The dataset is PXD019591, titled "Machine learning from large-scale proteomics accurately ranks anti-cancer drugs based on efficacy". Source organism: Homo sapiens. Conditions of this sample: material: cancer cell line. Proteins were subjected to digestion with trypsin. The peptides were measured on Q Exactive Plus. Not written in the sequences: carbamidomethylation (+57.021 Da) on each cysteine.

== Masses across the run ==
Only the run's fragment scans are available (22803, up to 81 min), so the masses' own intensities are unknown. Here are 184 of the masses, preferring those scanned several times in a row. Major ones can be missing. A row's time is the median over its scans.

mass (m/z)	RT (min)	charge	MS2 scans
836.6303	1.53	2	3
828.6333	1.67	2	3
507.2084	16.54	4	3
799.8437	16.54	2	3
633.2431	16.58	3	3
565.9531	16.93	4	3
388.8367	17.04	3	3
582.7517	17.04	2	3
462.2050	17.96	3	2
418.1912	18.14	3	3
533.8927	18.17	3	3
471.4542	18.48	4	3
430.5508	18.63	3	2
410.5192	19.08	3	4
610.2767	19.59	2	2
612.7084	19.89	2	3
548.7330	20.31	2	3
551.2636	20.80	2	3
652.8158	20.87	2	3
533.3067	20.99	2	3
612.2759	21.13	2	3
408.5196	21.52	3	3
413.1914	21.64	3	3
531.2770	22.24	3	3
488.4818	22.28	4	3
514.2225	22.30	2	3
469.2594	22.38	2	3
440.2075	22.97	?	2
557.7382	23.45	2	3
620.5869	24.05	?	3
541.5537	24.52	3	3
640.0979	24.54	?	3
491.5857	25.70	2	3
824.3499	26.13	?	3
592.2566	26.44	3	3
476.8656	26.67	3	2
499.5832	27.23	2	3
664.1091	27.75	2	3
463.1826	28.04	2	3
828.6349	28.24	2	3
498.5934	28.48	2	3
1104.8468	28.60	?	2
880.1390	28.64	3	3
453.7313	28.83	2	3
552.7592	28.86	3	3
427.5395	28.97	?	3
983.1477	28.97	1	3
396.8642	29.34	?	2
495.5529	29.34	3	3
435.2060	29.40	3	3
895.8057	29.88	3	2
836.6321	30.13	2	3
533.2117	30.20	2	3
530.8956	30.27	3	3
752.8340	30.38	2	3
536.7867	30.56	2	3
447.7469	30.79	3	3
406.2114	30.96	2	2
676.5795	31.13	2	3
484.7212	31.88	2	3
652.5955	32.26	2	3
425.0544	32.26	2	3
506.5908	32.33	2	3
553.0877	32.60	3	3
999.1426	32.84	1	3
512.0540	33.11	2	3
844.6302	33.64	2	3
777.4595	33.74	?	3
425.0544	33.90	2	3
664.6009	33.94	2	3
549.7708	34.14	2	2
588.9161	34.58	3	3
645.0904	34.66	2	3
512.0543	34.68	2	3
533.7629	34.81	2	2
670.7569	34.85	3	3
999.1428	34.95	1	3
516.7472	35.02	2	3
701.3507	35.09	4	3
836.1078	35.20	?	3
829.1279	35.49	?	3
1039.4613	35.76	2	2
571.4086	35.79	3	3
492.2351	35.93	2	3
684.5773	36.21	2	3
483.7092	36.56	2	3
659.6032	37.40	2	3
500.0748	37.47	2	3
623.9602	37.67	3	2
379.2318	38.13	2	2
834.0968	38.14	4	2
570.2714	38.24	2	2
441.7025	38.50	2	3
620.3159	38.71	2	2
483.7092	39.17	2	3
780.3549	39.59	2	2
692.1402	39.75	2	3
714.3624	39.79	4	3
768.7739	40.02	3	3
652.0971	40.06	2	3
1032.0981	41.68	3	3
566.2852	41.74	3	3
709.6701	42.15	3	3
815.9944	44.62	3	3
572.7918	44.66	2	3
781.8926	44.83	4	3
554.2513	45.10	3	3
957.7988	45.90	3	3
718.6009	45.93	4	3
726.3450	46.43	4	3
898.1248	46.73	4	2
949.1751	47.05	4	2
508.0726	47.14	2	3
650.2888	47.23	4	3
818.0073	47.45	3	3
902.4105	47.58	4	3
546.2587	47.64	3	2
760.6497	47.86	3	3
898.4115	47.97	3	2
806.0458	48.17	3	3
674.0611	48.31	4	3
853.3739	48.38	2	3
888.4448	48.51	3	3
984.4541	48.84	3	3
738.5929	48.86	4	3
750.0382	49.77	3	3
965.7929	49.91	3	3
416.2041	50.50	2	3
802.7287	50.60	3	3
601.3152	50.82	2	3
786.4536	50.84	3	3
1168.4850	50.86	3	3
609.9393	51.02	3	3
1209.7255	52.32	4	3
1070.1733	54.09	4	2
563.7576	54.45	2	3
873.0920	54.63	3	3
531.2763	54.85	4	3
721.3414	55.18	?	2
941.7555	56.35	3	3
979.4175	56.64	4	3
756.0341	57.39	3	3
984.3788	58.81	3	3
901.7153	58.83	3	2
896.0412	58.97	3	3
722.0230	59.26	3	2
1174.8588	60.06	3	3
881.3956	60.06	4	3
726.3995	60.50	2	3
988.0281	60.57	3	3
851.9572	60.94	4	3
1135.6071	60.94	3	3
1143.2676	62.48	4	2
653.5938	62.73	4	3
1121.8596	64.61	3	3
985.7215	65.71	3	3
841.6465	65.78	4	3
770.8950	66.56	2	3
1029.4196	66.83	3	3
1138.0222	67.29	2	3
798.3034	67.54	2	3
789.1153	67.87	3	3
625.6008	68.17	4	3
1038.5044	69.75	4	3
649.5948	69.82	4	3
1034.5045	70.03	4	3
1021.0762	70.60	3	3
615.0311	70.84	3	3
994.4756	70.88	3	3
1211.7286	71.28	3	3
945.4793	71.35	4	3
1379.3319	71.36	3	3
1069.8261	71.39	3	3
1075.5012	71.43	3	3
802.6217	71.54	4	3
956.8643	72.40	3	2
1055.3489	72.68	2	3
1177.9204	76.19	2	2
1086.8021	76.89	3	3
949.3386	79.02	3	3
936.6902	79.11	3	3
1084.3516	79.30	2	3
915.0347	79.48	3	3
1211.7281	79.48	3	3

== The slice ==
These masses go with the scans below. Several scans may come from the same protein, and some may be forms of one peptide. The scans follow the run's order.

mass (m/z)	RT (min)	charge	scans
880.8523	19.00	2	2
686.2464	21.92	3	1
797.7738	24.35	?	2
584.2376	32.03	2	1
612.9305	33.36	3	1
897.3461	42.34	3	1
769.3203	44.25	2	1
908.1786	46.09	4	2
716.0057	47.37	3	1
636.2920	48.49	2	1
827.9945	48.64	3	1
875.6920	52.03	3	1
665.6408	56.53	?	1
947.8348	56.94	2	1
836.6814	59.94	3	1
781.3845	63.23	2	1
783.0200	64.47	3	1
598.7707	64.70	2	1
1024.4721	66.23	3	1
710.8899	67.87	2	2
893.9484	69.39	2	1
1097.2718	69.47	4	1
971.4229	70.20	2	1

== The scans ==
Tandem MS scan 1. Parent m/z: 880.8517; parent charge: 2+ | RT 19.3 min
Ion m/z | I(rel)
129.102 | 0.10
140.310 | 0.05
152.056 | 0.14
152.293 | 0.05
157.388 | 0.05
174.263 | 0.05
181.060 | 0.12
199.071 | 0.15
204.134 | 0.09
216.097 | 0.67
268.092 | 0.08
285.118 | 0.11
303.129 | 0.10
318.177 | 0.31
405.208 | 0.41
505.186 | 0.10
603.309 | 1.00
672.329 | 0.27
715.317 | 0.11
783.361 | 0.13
Peptide candidates: {"SQSSDTEQQS[Phospho]PTSGGGK": 0.98}
Peak assignments: 129.102 = y1-H2O, 199.071 = b2-NH3, 204.134 = y2, 216.097 = b2, 285.118 = b3-H2O, 303.129 = b3, 318.177 = y4, 405.208 = y5, 505.186 = b5, 603.309 = y7, 672.329 = y8-H3PO4

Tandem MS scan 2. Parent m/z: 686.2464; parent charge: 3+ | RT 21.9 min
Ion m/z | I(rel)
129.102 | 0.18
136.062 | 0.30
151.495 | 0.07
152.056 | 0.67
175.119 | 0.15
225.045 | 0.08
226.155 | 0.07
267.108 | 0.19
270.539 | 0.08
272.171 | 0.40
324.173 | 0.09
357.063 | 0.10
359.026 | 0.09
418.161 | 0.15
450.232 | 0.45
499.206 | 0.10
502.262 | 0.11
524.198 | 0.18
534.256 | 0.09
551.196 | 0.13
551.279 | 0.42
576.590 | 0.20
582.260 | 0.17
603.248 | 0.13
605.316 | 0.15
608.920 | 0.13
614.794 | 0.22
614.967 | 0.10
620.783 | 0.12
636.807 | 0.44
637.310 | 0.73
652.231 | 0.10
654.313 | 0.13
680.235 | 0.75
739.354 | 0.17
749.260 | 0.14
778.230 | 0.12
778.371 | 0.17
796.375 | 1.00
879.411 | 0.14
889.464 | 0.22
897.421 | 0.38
Peptide candidates: {"S[Phospho]RTGS[Phospho]ES[Phospho]SQTGTSTTSSR": 0.40, "SRT[Phospho]GS[Phospho]ES[Phospho]SQTGTSTTSSR": 0.15, "S[Phospho]RT[Phospho]GSES[Phospho]SQTGTSTTSSR": 0.15, "S[Phospho]RT[Phospho]GSESS[Phospho]QTGTSTTSSR": 0.15}
The fragments leave the site open.
Peak assignments, taking the likeliest candidate: 175.119 = y1, 450.232 = y4, 534.256 = y5-NH3, 551.196 = b5-H3PO4, 551.279 = y5, 680.235 = prec-H2O^3, 739.354 = y7, 778.230 = b6, 778.371 = y8-H2O, 796.375 = y8, 879.411 = y9-H2O, 897.421 = y9

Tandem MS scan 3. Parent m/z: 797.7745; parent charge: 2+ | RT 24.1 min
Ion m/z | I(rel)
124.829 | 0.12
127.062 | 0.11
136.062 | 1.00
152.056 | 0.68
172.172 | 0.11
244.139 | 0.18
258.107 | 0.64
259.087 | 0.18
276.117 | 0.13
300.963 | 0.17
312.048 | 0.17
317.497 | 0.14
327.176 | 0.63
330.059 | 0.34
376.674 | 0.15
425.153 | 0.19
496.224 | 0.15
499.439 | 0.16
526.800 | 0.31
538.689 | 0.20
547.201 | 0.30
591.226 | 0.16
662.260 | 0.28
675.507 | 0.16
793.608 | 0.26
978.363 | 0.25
Peptide candidates: {"SRT[Phospho]PS[Phospho]ASNDDQQE": 0.80, "S[Phospho]RTPS[Phospho]ASNDDQQE": 0.15, "SRT[Phospho]PSAS[Phospho]NDDQQE": 0.05}
The fragments leave the site open.
Peak assignments, taking the likeliest candidate: 244.139 = b2, 258.107 = y2-H2O, 276.117 = y2, 327.176 = b3-H3PO4, 425.153 = b3, 547.201 = b10-H3PO4^2, 591.226 = b5-H3PO4, 662.260 = b6-H3PO4, 978.363 = b9-H3PO4

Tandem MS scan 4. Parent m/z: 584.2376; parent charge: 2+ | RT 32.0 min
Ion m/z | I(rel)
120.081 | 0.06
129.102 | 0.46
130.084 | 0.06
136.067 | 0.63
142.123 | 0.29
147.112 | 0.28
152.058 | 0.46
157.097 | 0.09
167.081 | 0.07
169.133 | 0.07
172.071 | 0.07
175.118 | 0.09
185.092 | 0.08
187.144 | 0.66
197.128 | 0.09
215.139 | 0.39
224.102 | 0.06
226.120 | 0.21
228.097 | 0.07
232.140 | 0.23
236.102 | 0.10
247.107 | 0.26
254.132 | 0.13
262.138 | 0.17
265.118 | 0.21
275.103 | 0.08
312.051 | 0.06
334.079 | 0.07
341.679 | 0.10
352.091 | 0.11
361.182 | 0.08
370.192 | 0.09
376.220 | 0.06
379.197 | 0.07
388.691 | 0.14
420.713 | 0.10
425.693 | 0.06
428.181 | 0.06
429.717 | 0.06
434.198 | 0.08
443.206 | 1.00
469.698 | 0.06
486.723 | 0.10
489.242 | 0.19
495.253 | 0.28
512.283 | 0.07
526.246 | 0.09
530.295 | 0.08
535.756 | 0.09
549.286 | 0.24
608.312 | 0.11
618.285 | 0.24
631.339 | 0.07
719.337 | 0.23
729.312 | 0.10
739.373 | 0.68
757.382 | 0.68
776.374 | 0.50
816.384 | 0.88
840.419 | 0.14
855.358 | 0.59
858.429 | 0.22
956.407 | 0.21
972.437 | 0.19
Peptide candidates: {"PSS[Phospho]PTEQEGR": 0.99}
Peak assignments: 157.097 = a2, 167.081 = b2-H2O, 175.118 = y1, 185.092 = b2, 232.140 = y2, 334.079 = b3-H2O, 352.091 = b3, 361.182 = y3, 443.206 = y8-H3PO4^2, 486.723 = y9-H3PO4^2, 489.242 = y4, 618.285 = y5, 719.337 = y6, 816.384 = y7, 972.437 = y9-H3PO4

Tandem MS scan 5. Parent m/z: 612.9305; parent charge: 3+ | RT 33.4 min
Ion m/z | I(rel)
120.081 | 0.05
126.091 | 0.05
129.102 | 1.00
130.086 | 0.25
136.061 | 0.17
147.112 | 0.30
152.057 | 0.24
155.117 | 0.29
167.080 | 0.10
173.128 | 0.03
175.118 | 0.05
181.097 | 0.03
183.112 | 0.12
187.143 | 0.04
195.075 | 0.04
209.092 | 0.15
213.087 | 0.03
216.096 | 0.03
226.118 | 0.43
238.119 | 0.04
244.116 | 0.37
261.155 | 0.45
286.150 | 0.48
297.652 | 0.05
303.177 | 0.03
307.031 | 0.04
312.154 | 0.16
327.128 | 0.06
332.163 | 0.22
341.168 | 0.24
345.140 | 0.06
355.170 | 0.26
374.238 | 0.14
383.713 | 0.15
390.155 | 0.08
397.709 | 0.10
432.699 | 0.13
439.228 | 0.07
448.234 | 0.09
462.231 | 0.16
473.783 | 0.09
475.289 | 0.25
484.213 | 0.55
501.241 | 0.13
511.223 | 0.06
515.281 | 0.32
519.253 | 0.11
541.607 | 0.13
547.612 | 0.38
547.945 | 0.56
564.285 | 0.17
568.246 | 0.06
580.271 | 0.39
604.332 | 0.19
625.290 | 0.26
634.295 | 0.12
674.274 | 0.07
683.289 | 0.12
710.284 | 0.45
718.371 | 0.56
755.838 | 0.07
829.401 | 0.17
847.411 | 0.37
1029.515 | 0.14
Peptide candidates: {"RES[Phospho]EKS[Phospho]LENETLNK": 0.99}
Peak assignments: 129.102 = y1-H2O, 130.086 = y1-NH3, 147.112 = y1, 261.155 = y2, 286.150 = b2, 327.128 = int(NET-H2O), 345.140 = int(NET), 355.170 = b3-H3PO4, 374.238 = y3, 390.155 = b6-H3PO4^2, 475.289 = y4, 484.213 = b4-H3PO4, 511.223 = b8-H3PO4^2, 568.246 = b9-H3PO4^2, 580.271 = prec-H3PO4^3, 604.332 = y5, 683.289 = b11-H3PO4^2, 710.284 = b5, 718.371 = y6, 829.401 = y7-H2O, 847.411 = y7, 1029.515 = y9-H3PO4

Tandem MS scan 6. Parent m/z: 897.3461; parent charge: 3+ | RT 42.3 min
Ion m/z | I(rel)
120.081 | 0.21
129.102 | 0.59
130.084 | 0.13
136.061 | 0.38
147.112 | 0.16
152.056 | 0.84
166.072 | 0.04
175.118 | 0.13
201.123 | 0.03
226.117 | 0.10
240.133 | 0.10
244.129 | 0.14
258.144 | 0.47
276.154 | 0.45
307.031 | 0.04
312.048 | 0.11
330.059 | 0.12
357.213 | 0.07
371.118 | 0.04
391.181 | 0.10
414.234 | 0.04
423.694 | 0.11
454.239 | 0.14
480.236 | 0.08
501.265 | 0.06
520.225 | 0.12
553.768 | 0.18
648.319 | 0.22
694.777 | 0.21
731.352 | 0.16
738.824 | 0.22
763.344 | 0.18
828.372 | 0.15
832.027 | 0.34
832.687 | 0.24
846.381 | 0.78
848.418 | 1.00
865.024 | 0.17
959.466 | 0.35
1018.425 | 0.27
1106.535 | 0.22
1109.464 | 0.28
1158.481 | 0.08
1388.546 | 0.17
Peptide candidates: {"KDLGSTEDGDGT[Phospho]DDFLT[Phospho]DKEDEK": 0.90, "KDLGST[Phospho]EDGDGTDDFLT[Phospho]DKEDEK": 0.05}
The fragments leave the site open.
Peak assignments, taking the likeliest candidate: 120.081 = imm F, 129.102 = y1-H2O, 130.084 = y1-NH3, 147.112 = y1, 226.117 = b2-H2O, 244.129 = b2, 258.144 = y2-H2O, 276.154 = y2, 357.213 = b3, 391.181 = y3, 414.234 = b4, 423.694 = b8^2, 480.236 = y8-H3PO4^2, 501.265 = b5, 520.225 = y4, 553.768 = y9-H3PO4^2, 648.319 = y5, 694.777 = b14-H3PO4^2, 731.352 = b7, 763.344 = y6, 828.372 = b8-H2O, 846.381 = b8, 959.466 = y8-H3PO4, 1018.425 = b10, 1106.535 = y9-H3PO4, 1158.481 = b12-H3PO4, 1388.546 = b14-H3PO4

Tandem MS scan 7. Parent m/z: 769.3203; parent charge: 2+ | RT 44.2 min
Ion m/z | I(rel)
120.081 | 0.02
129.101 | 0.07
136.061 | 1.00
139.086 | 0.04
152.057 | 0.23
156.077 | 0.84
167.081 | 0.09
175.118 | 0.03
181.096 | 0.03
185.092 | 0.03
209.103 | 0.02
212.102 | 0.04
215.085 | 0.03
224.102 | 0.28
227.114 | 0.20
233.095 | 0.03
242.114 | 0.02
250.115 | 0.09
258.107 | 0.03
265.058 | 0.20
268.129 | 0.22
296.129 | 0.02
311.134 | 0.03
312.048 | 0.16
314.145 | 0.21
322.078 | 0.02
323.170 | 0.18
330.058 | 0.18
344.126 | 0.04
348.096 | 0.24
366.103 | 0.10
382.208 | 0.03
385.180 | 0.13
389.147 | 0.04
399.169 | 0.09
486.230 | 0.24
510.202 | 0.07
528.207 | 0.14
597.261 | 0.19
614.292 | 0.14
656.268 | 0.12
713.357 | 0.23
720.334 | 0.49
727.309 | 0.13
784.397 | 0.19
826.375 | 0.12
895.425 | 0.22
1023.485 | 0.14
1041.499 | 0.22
Peptide candidates: {"S[Phospho]PTMEQAVQTASAH": 0.98}
Peak assignments: 156.077 = y1, 167.081 = b2-H3PO4, 209.103 = y2-H2O, 215.085 = int(TM-H2O), 227.114 = y2, 233.095 = int(TM), 258.107 = int(EQ), 265.058 = b2, 268.129 = b3-H3PO4, 314.145 = y3, 348.096 = b3-H2O, 366.103 = b3, 385.180 = y4, 389.147 = int(MEQ), 399.169 = b4-H3PO4, 486.230 = y5, 528.207 = b5-H3PO4, 597.261 = y6-NH3, 614.292 = y6, 656.268 = b6-H3PO4, 713.357 = y7, 720.334 = prec-H3PO4^2, 727.309 = b7-H3PO4, 784.397 = y8, 826.375 = b8-H3PO4, 895.425 = y9-NH3, 1023.485 = y10-H2O, 1041.499 = y10

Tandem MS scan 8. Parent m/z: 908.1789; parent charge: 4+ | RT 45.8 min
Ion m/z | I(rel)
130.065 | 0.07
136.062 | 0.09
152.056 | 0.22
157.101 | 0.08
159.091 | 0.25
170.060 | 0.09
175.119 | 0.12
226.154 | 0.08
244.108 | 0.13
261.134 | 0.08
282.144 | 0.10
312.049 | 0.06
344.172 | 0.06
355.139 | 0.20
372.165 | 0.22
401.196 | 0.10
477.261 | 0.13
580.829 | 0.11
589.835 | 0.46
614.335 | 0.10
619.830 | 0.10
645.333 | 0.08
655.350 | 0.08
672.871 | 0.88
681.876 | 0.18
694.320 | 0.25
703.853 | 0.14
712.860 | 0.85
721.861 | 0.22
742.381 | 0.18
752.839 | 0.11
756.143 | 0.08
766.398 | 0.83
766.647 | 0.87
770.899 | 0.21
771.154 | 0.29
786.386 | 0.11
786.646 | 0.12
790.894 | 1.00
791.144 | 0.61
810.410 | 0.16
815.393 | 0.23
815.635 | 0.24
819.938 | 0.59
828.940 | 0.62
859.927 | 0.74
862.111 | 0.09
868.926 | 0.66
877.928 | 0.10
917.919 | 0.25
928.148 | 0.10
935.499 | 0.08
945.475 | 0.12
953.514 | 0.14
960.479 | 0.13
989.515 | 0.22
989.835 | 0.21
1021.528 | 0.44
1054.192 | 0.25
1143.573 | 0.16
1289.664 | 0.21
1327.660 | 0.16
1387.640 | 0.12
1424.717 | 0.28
Peptide candidates: {"WGQPPSPTPVPRPPDADPNT[Phospho]PS[Phospho]PKPLEGRPER": 0.40, "WGQPPS[Phospho]PTPVPRPPDADPNTPS[Phospho]PKPLEGRPER": 0.30, "WGQPPSPT[Phospho]PVPRPPDADPNTPS[Phospho]PKPLEGRPER": 0.15}
The fragments leave the site open.
Peak assignments, taking the likeliest candidate: 159.091 = imm W, 175.119 = y1, 244.108 = b2, 282.144 = int(PPS), 344.172 = a3, 355.139 = b3-NH3, 372.165 = b3, 477.261 = y8^2, 580.829 = y10-H2O^2, 589.835 = y10^2, 614.335 = y5, 672.871 = y12-H3PO4^2, 712.860 = y12-H2O^2, 721.861 = y12^2, 815.393 = y29^4, 868.926 = y15-H3PO4^2, 917.919 = y15^2, 935.499 = y8-H2O, 953.514 = y8, 1327.660 = y11-H2O

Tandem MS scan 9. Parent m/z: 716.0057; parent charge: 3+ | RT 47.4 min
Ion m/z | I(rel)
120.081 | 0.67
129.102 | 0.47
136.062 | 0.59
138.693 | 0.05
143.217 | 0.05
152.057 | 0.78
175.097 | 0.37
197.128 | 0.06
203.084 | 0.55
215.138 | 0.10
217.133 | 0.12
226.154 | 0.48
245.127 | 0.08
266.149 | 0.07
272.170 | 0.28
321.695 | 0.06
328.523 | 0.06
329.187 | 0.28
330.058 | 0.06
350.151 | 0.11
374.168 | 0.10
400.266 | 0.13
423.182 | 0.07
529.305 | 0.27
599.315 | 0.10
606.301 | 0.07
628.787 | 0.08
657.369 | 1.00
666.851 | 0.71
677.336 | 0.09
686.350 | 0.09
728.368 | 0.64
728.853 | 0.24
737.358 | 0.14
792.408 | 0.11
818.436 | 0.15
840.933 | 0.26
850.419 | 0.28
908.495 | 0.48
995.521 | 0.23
Peptide candidates: {"MAFPKPFES[Phospho]SSSIGAEKPR": 0.30, "MAFPKPFESSS[Phospho]SIGAEKPR": 0.25, "MAFPKPFESS[Phospho]SSIGAEKPR": 0.20, "MAFPKPFESSSS[Phospho]IGAEKPR": 0.15}
The fragments leave the site open.
Peak assignments, taking the likeliest candidate: 120.081 = imm F, 203.084 = b2, 272.170 = y2, 329.187 = y6^2, 350.151 = b3, 374.168 = int(PFE), 400.266 = y3, 529.305 = y4, 599.315 = int(PKPFE), 657.369 = y6, 737.358 = y14-H3PO4^2, 850.419 = y15^2

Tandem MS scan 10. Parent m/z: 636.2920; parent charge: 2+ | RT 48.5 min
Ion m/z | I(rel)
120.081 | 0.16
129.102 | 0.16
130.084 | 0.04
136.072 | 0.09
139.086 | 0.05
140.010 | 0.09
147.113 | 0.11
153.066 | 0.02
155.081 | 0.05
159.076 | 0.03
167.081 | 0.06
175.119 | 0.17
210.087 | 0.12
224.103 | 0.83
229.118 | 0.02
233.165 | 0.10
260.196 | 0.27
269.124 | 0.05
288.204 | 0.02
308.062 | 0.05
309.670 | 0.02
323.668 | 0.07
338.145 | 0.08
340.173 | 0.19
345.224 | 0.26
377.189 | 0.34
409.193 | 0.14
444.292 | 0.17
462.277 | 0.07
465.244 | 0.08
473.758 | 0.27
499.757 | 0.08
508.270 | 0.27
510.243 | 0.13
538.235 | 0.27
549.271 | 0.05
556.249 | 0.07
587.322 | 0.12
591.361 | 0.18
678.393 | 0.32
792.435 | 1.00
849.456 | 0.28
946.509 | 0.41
Peptide candidates: {"ASS[Phospho]PGNSFVGLR": 0.99}
Peak assignments: 120.081 = imm F, 155.081 = int(PG), 159.076 = b2, 175.119 = y1, 269.124 = int(PGN), 288.204 = y2, 308.062 = b3-H2O, 345.224 = y3, 444.292 = y4, 465.244 = y9-NH3^2, 473.758 = y9^2, 508.270 = y10-H3PO4^2, 591.361 = y5, 678.393 = y6, 792.435 = y7, 849.456 = y8, 946.509 = y9

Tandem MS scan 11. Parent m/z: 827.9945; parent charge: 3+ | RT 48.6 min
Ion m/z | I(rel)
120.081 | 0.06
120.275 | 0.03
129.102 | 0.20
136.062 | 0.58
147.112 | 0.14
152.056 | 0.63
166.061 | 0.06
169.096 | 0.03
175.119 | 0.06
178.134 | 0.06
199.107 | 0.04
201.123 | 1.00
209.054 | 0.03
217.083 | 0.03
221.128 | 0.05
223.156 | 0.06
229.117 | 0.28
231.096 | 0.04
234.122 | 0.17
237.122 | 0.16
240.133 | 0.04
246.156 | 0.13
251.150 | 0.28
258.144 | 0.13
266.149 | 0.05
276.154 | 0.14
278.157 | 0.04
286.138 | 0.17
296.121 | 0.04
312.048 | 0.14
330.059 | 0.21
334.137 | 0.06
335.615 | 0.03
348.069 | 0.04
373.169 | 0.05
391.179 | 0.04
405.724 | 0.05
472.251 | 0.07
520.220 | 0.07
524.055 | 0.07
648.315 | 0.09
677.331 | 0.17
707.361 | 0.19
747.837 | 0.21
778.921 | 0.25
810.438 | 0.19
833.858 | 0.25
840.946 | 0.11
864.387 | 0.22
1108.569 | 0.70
Against scan 6, this peptide measures about 208.05 Da lighter. Recurring here: scan 6's y1, y2, y3, y4 and y5.
Peptide candidates: {"DLGSTEDGDGT[Phospho]DDFLTDKEDEK": 0.90}
Peak assignments: 120.081 = imm F, 129.102 = y1-H2O, 147.112 = y1, 201.123 = a2, 229.117 = b2, 258.144 = a3, 276.154 = y2, 286.138 = b3, 373.169 = b4, 391.179 = y3, 520.220 = y4, 648.315 = y5, 833.858 = y15-H3PO4^2, 864.387 = y7

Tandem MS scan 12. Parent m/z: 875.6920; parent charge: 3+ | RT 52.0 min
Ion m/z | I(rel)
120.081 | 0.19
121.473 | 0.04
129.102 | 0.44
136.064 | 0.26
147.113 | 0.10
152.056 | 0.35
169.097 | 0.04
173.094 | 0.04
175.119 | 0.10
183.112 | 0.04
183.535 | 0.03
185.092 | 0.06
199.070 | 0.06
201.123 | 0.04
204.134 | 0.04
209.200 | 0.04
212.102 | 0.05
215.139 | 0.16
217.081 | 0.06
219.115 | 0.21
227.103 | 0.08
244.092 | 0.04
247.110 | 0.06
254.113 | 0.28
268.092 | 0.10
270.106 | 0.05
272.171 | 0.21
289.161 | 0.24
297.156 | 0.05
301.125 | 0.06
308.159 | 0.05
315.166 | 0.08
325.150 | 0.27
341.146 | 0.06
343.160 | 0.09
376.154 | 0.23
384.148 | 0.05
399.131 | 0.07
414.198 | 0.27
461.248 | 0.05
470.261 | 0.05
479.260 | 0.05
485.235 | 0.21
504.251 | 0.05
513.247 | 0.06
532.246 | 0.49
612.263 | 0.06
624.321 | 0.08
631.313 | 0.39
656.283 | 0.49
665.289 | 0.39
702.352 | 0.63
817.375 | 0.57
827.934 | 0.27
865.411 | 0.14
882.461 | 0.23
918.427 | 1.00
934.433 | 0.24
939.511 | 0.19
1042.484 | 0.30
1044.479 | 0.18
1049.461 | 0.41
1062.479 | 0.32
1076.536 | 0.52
Peptide candidates: {"ELVHYYEQTS[Phospho]DMMTDAVNENR": 0.75, "ELVHYYEQT[Phospho]SDMMTDAVNENR": 0.25}
The fragments leave the site open.
Peak assignments, taking the likeliest candidate: 175.119 = y1, 199.070 = int(TD-H2O), 215.139 = a2, 217.081 = int(TD), 244.092 = int(NE), 289.161 = y2, 343.160 = y6-NH3^2, 414.198 = int(AVNE), 461.248 = b4-H2O, 479.260 = b4, 532.246 = y4, 624.321 = b5-H2O, 631.313 = y5, 702.352 = y6, 817.375 = y7, 918.427 = y8, 934.433 = b7, 1044.479 = b8-H2O, 1049.461 = y9, 1062.479 = b8

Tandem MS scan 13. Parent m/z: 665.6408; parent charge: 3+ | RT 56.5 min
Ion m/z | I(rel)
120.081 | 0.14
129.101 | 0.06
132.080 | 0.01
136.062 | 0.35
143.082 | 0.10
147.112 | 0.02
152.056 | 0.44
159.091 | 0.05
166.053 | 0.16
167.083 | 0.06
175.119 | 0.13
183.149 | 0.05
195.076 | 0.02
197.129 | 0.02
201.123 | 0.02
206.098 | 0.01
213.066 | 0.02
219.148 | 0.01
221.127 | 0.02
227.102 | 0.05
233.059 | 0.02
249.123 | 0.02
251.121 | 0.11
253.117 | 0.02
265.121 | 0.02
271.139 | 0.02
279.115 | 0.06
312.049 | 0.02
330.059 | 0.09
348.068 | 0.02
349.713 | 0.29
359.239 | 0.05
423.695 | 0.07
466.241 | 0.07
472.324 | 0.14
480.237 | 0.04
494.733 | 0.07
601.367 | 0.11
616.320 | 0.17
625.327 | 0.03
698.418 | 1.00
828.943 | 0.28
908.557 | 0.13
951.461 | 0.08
Peptide candidates: {"AAGGNS[Phospho]REPS[Phospho]PLPELALR": 0.90}
Peak assignments: 143.082 = b2, 175.119 = y1, 227.102 = int(EP), 349.713 = y6^2, 359.239 = y3, 472.324 = y4, 601.367 = y5, 698.418 = y6, 908.557 = y8

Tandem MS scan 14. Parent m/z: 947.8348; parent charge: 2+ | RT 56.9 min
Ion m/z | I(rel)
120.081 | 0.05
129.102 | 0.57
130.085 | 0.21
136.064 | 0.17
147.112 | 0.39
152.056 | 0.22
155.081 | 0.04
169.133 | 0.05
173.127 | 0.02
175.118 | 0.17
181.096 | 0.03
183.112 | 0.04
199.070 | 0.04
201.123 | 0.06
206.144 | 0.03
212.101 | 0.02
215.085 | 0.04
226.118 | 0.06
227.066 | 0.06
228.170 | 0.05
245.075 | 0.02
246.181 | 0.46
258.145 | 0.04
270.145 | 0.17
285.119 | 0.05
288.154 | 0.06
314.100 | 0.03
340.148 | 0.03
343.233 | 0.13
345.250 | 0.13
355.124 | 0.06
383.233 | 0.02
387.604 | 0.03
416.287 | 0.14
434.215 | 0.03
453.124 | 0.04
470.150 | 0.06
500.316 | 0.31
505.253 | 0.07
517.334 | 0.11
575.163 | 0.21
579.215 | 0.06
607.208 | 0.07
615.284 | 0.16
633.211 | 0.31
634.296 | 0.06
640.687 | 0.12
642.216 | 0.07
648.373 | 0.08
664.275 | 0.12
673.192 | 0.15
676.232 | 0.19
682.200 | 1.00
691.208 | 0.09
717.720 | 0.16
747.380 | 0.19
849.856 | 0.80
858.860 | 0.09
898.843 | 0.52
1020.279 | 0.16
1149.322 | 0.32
Peptide candidates: {"[Acetyl]-S[Phospho]DQDHS[Phospho]MDEMTAVVK": 0.99}
Peak assignments: 129.102 = y1-H2O, 130.085 = y1-NH3, 147.112 = y1, 227.066 = b2-H3PO4, 228.170 = y2-H2O, 245.075 = int(DE), 246.181 = y2, 345.250 = y3, 355.124 = b3-H3PO4, 416.287 = y4, 453.124 = b7-H3PO4^2, 470.150 = b4-H3PO4, 517.334 = y5, 575.163 = b9-H3PO4^2, 607.208 = b5-H3PO4, 615.284 = y11-H3PO4^2, 640.687 = b10-H3PO4^2, 648.373 = y6, 664.275 = y11^2, 691.208 = b11-H3PO4^2, 898.843 = prec-H3PO4^2, 1020.279 = b8-H3PO4, 1149.322 = b9-H3PO4

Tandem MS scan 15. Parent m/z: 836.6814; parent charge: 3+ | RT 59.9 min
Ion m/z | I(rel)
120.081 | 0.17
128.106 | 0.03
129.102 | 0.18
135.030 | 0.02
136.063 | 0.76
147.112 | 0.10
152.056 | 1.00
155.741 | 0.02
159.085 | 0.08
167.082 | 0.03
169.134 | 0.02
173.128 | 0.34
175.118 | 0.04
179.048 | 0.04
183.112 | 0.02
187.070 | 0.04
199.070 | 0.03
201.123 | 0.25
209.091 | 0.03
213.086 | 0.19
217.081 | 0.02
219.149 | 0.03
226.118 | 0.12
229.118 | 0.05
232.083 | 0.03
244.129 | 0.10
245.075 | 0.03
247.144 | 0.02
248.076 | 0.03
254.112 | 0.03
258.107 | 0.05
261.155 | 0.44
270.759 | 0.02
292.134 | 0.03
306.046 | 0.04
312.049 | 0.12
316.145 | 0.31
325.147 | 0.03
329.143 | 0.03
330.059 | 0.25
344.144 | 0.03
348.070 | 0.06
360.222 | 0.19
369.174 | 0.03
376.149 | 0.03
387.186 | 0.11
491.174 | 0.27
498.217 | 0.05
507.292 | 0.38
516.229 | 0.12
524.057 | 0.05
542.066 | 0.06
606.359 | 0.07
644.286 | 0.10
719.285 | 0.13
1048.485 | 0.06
Peptide candidates: {"SLDAEQPDYDLDS[Phospho]EDEVFVNK": 0.95}
Peak assignments: 120.081 = imm F, 129.102 = y1-H2O, 147.112 = y1, 173.128 = a2, 183.112 = b2-H2O, 187.070 = int(DA), 201.123 = b2, 213.086 = int(PD), 217.081 = int(ED-CO), 219.149 = int(VF-CO), 226.118 = int(QP), 229.118 = int(LD), 244.129 = y2-NH3, 245.075 = int(ED), 247.144 = int(VF), 258.107 = int(EQ), 261.155 = y2, 329.143 = int(AEQ), 344.144 = int(DLD), 360.222 = y3, 369.174 = b4-H2O, 376.149 = int(PDY), 387.186 = b4, 491.174 = int(PDYD), 498.217 = b5-H2O, 507.292 = y4, 516.229 = b5, 606.359 = y5, 644.286 = b6, 719.285 = int(PDYDLD), 1048.485 = y9-H3PO4

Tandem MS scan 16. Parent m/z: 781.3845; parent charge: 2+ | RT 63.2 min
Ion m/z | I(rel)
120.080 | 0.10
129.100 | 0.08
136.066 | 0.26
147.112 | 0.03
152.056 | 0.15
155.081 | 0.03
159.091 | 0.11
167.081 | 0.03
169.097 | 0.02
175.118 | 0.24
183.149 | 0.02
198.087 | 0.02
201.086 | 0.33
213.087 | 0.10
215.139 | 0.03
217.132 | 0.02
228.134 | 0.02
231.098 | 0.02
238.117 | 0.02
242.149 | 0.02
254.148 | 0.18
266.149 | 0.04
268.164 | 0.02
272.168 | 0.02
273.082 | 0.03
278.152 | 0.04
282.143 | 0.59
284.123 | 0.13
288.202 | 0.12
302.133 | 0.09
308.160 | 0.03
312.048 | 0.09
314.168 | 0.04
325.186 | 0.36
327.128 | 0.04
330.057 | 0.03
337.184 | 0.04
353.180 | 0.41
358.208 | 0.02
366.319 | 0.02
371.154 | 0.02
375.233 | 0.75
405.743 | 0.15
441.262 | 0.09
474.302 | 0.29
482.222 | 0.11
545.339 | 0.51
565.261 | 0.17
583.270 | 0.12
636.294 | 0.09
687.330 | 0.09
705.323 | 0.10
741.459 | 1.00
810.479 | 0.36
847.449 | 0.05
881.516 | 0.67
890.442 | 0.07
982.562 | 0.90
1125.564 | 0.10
Peptide candidates: {"[Gln->pyro-Glu]-QGLAETAS[Phospho]PVAVSLR": 0.99}
Peak assignments: 175.118 = y1, 201.086 = int(AE), 213.087 = int(ET-H2O), 231.098 = int(ET), 242.149 = int(GLA), 254.148 = a3, 268.164 = int(PVA), 282.143 = b3, 284.123 = int(AET-H2O), 288.202 = y2, 302.133 = int(AET), 314.168 = int(LAE), 325.186 = a4, 353.180 = b4, 358.208 = y3-NH3, 375.233 = y3, 405.743 = y8-H3PO4^2, 441.262 = y9-H3PO4^2, 474.302 = y4, 482.222 = b5, 545.339 = y5, 565.261 = b6-H2O, 583.270 = b6, 636.294 = b7-H2O, 741.459 = y7, 810.479 = y8-H3PO4, 881.516 = y9-H3PO4, 890.442 = y8-H2O, 982.562 = y10-H3PO4

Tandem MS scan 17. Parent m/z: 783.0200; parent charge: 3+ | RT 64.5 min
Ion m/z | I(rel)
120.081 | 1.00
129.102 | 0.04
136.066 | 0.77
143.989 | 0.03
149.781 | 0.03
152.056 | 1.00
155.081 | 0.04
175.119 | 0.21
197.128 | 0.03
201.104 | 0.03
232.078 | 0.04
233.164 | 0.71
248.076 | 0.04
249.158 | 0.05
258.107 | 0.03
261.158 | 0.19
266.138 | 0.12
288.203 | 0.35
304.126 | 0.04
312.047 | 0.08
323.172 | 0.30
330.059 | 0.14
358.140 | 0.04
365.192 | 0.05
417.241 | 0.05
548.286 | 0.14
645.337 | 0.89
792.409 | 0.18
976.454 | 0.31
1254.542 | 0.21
Peptide candidates: {"FLEQVHQLYDDS[Phospho]FPMEIR": 0.99}
Peak assignments: 120.081 = imm F, 175.119 = y1, 233.164 = a2, 258.107 = int(EQ), 261.158 = b2, 266.138 = y4-NH3^2, 288.203 = y2, 323.172 = y5^2, 358.140 = int(PME), 365.192 = int(QVH), 417.241 = y3, 548.286 = y4, 645.337 = y5, 792.409 = y6, 976.454 = y8-H3PO4, 1254.542 = y10-H3PO4

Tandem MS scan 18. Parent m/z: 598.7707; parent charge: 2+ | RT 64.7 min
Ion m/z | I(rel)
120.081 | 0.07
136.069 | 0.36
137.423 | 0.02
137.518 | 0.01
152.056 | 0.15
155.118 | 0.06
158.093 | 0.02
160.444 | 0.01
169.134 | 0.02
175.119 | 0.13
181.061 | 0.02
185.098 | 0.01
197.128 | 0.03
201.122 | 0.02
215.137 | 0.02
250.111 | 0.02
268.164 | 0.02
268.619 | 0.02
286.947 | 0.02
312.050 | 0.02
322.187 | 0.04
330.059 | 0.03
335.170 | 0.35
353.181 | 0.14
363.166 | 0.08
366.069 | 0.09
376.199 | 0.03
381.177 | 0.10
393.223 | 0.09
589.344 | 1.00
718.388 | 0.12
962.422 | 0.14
Peptide candidates: {"[Gln->pyro-Glu]-QS[Phospho]SLEPVAFR": 0.50, "[Gln->pyro-Glu]-QSS[Phospho]LEPVAFR": 0.50}
The fragments leave the site open.
Peak assignments, taking the likeliest candidate: 120.081 = imm F, 158.093 = y1-NH3, 169.134 = int(PV-CO), 175.119 = y1, 181.061 = b2-H3PO4, 197.128 = int(PV), 201.122 = int(SL), 268.164 = int(PVA), 322.187 = y2, 366.069 = b3, 376.199 = y3-NH3, 381.177 = b4-H3PO4, 393.223 = y3, 589.344 = y5, 718.388 = y6

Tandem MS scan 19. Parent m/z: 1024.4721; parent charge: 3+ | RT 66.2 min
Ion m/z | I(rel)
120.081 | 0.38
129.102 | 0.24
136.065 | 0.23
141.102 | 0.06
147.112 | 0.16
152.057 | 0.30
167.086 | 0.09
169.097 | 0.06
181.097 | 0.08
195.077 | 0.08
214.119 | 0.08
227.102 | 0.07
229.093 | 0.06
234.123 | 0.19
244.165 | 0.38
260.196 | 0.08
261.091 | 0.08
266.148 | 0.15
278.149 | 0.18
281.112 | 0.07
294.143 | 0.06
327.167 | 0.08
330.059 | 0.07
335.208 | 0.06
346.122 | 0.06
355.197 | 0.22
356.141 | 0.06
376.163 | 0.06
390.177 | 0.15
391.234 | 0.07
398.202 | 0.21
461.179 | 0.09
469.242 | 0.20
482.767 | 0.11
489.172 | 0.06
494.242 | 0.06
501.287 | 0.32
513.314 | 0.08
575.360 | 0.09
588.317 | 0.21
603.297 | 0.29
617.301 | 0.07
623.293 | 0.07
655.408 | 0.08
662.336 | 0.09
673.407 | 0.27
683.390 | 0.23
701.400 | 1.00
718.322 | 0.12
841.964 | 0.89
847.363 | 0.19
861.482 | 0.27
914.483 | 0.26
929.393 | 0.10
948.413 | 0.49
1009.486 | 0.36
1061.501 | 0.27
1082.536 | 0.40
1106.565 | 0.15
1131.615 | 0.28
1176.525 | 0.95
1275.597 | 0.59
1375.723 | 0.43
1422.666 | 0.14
Peptide candidates: {"KAMGISIPS[Phospho]PVMENNFVDLTEDTEEPK": 0.99}
Peak assignments: 120.081 = imm F, 129.102 = y1-H2O, 147.112 = y1, 227.102 = int(EP), 229.093 = int(NN), 244.165 = y2, 261.091 = int(ME), 346.122 = int(TED), 355.197 = y3-H2O, 376.163 = int(NNF), 461.179 = int(PS[Phospho]PV), 482.767 = b10-H3PO4^2, 489.172 = int(MENN), 501.287 = b5, 588.317 = b6, 603.297 = y5, 662.336 = b13-H3PO4^2, 673.407 = a7, 683.390 = b7-H2O, 701.400 = b7, 718.322 = y6, 847.363 = y7, 948.413 = y8, 1061.501 = y9, 1176.525 = y10, 1275.597 = y11, 1422.666 = y12

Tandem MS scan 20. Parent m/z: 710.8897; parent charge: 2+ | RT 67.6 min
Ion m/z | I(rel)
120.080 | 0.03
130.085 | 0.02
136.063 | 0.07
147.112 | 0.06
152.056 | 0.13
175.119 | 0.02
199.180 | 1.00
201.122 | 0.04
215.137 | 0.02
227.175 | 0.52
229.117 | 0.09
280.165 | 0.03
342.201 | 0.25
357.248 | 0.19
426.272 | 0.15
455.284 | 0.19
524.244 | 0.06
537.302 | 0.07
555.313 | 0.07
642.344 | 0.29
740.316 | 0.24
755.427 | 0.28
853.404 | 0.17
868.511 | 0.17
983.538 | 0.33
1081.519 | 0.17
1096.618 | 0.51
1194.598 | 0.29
Peptide candidates: {"IILDLISES[Phospho]PIK": 0.99}
Peak assignments: 130.085 = y1-NH3, 147.112 = y1, 199.180 = a2, 201.122 = int(IS), 227.175 = b2, 229.117 = int(LD), 342.201 = int(ILD), 357.248 = y3, 426.272 = y4-H3PO4, 455.284 = b4, 524.244 = y4, 555.313 = y5-H3PO4, 642.344 = y6-H3PO4, 740.316 = y6, 755.427 = y7-H3PO4, 853.404 = y7, 868.511 = y8-H3PO4, 983.538 = y9-H3PO4, 1081.519 = y9, 1096.618 = y10-H3PO4, 1194.598 = y10

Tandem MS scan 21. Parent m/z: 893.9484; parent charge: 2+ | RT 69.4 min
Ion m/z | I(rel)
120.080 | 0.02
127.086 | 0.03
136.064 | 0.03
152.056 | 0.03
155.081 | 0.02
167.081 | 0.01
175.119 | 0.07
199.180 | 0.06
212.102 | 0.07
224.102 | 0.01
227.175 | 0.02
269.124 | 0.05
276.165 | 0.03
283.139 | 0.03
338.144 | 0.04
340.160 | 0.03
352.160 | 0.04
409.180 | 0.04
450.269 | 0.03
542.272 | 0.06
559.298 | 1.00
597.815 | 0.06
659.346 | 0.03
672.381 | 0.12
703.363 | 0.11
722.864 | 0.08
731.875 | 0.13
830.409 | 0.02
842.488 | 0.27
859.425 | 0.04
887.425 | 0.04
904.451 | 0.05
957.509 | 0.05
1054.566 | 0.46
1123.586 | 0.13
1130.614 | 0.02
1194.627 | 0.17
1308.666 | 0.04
Peptide candidates: {"LLGPNAS[Phospho]PDGLIPWTR": 0.99}
Peak assignments: 127.086 = int(GP-CO), 155.081 = int(GP), 175.119 = y1, 199.180 = a2, 212.102 = int(PN), 227.175 = b2, 269.124 = int(GPN), 276.165 = y2, 283.139 = int(PNA), 340.160 = int(GPNA), 542.272 = y4-NH3, 559.298 = y4, 597.815 = y11-H3PO4^2, 672.381 = y5, 703.363 = y13-H3PO4^2, 731.875 = y14-H3PO4^2, 842.488 = y7, 904.451 = b10-H3PO4, 957.509 = y8, 1054.566 = y9, 1123.586 = y10-H3PO4, 1130.614 = b12-H3PO4, 1194.627 = y11-H3PO4, 1308.666 = y12-H3PO4

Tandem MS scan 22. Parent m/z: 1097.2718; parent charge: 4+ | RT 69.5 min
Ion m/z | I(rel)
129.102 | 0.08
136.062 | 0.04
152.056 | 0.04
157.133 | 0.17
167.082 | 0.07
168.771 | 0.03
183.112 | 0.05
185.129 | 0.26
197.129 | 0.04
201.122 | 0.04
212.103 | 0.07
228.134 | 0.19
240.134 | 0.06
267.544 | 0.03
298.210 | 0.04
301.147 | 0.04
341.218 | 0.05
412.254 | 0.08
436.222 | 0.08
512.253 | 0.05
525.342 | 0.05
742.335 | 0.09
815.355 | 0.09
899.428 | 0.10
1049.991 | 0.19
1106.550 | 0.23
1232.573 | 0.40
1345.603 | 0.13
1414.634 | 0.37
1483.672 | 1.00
Peptide candidates: {"ALINLS[Phospho]PPSMVVQKPDYLNDFTHEIPNIQTDSYESMAK": 0.45, "ALINLSPPS[Phospho]MVVQKPDYLNDFTHEIPNIQTDSYESMAK": 0.10}
The fragments leave the site open.
Peak assignments, taking the likeliest candidate: 129.102 = y1-H2O, 157.133 = a2, 185.129 = b2, 201.122 = y2-NH3, 212.103 = int(PN), 228.134 = int(IN), 298.210 = b3, 341.218 = int(LIN), 412.254 = b4, 436.222 = y4, 512.253 = int(PPSMV), 525.342 = b5, 742.335 = y13^2, 815.355 = y7, 1414.634 = y24^2, 1483.672 = y13

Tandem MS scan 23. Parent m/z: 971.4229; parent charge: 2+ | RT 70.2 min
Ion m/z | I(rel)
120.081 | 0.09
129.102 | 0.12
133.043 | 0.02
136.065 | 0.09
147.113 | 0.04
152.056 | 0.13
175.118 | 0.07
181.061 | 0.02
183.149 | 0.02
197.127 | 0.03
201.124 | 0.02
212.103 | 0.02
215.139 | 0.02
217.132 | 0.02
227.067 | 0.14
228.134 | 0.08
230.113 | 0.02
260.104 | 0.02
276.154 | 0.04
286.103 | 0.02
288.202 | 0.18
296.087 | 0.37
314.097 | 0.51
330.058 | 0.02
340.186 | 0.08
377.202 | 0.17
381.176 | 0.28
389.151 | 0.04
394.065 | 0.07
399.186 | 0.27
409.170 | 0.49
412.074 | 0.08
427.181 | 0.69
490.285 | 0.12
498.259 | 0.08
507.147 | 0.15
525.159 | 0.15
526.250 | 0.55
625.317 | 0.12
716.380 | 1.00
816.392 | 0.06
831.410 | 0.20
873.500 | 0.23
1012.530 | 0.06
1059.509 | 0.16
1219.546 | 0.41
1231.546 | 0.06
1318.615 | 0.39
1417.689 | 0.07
Peptide candidates: {"[Acetyl]-S[Phospho]DSLVVCEVDPELTEK": 0.95}
Peak assignments: 129.102 = y1-H2O, 133.043 = imm C(cam), 147.113 = y1, 197.127 = int(LT-H2O), 201.124 = int(SL), 215.139 = int(LT), 227.067 = b2-H3PO4, 260.104 = int(VC), 276.154 = y2, 314.097 = b3-H3PO4, 340.186 = int(PEL), 377.202 = y3, 389.151 = int(VCE), 394.065 = b3-H2O, 412.074 = b3, 427.181 = b4-H3PO4, 490.285 = y4, 507.147 = b4-H2O, 525.159 = b4, 526.250 = b5-H3PO4, 625.317 = b6-H3PO4, 716.380 = y6, 831.410 = y7, 1059.509 = y9, 1219.546 = y10, 1318.615 = y11, 1417.689 = y12

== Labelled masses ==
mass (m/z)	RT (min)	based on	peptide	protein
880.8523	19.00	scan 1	SQSSDTEQQS[Phospho]PTSGGGK	EIF4B
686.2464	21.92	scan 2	S[Phospho]RTGS[Phospho]ES[Phospho]SQTGTSTTSSR (site uncertain)	EIF4B
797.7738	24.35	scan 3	SRT[Phospho]PS[Phospho]ASNDDQQE (site uncertain)	SGTA
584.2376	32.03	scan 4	PSS[Phospho]PTEQEGR	TP53BP1
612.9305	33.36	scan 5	RES[Phospho]EKS[Phospho]LENETLNK	EIF4B
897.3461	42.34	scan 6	KDLGSTEDGDGT[Phospho]DDFLT[Phospho]DKEDEK (site uncertain)	SURF2
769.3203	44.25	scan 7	S[Phospho]PTMEQAVQTASAH	LSM14A
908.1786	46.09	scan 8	WGQPPSPTPVPRPPDADPNT[Phospho]PS[Phospho]PKPLEGRPER (site uncertain)	CHD4
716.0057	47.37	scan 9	MAFPKPFES[Phospho]SSSIGAEKPR (site uncertain)	PCM1
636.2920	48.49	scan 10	ASS[Phospho]PGNSFVGLR	TP53BP1
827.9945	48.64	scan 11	DLGSTEDGDGT[Phospho]DDFLTDKEDEK	SURF2
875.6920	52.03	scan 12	ELVHYYEQTS[Phospho]DMMTDAVNENR (site uncertain)	PCM1
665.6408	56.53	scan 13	AAGGNS[Phospho]REPS[Phospho]PLPELALR	TBX2
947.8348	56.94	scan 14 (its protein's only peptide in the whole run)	[Acetyl]-S[Phospho]DQDHS[Phospho]MDEMTAVVK	SP1 (rests on one peptide)
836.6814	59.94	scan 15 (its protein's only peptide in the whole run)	SLDAEQPDYDLDS[Phospho]EDEVFVNK	EPC1 (rests on one peptide)
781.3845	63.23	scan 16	[Gln->pyro-Glu]-QGLAETAS[Phospho]PVAVSLR	PCM1
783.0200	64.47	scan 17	FLEQVHQLYDDS[Phospho]FPMEIR	STAT1
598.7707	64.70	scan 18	[Gln->pyro-Glu]-QS[Phospho]SLEPVAFR (site uncertain)	CORO7 (or a close relative)
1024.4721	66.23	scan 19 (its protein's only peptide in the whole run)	KAMGISIPS[Phospho]PVMENNFVDLTEDTEEPK	BRD7 (rests on one peptide)
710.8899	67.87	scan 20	IILDLISES[Phospho]PIK	HNRNPK
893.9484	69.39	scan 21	LLGPNAS[Phospho]PDGLIPWTR	STAT1
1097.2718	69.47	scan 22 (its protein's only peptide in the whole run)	ALINLS[Phospho]PPSMVVQKPDYLNDFTHEIPNIQTDSYESMAK (only a guess)	IKZF5, if the peptide is right (rests on one peptide)
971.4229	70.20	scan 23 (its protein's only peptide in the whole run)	[Acetyl]-S[Phospho]DSLVVCEVDPELTEK	GMFG (rests on one peptide)

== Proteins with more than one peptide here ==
- Scans 1, 2 and 5: 3 peptides of Eukaryotic translation initiation factor 4B (EIF4B, P23588). These scans cover residues 418-435, 440-453 and 495-511 of its 611 residues.
- Scans 4 and 10: 2 peptides of TP53-binding protein 1 (TP53BP1, Q12888). These scans cover residues 378-387 and 1479-1490 of its 1972 residues.
- Scans 6 and 11: 2 peptides of Surfeit locus protein 2 (SURF2, Q15527). These scans cover residues 179-201 of its 256 residues.
- Scans 9, 12 and 16: 3 peptides of Pericentriolar material 1 protein (PCM1, Q15154). These scans cover residues 505-525, 854-868 and 1177-1195 of its 2024 residues.
- Scans 17 and 21: 2 peptides of Signal transducer and activator of transcription 1-alpha/beta (STAT1, P42224). These scans cover residues 14-31 and 526-541 of its 750 residues.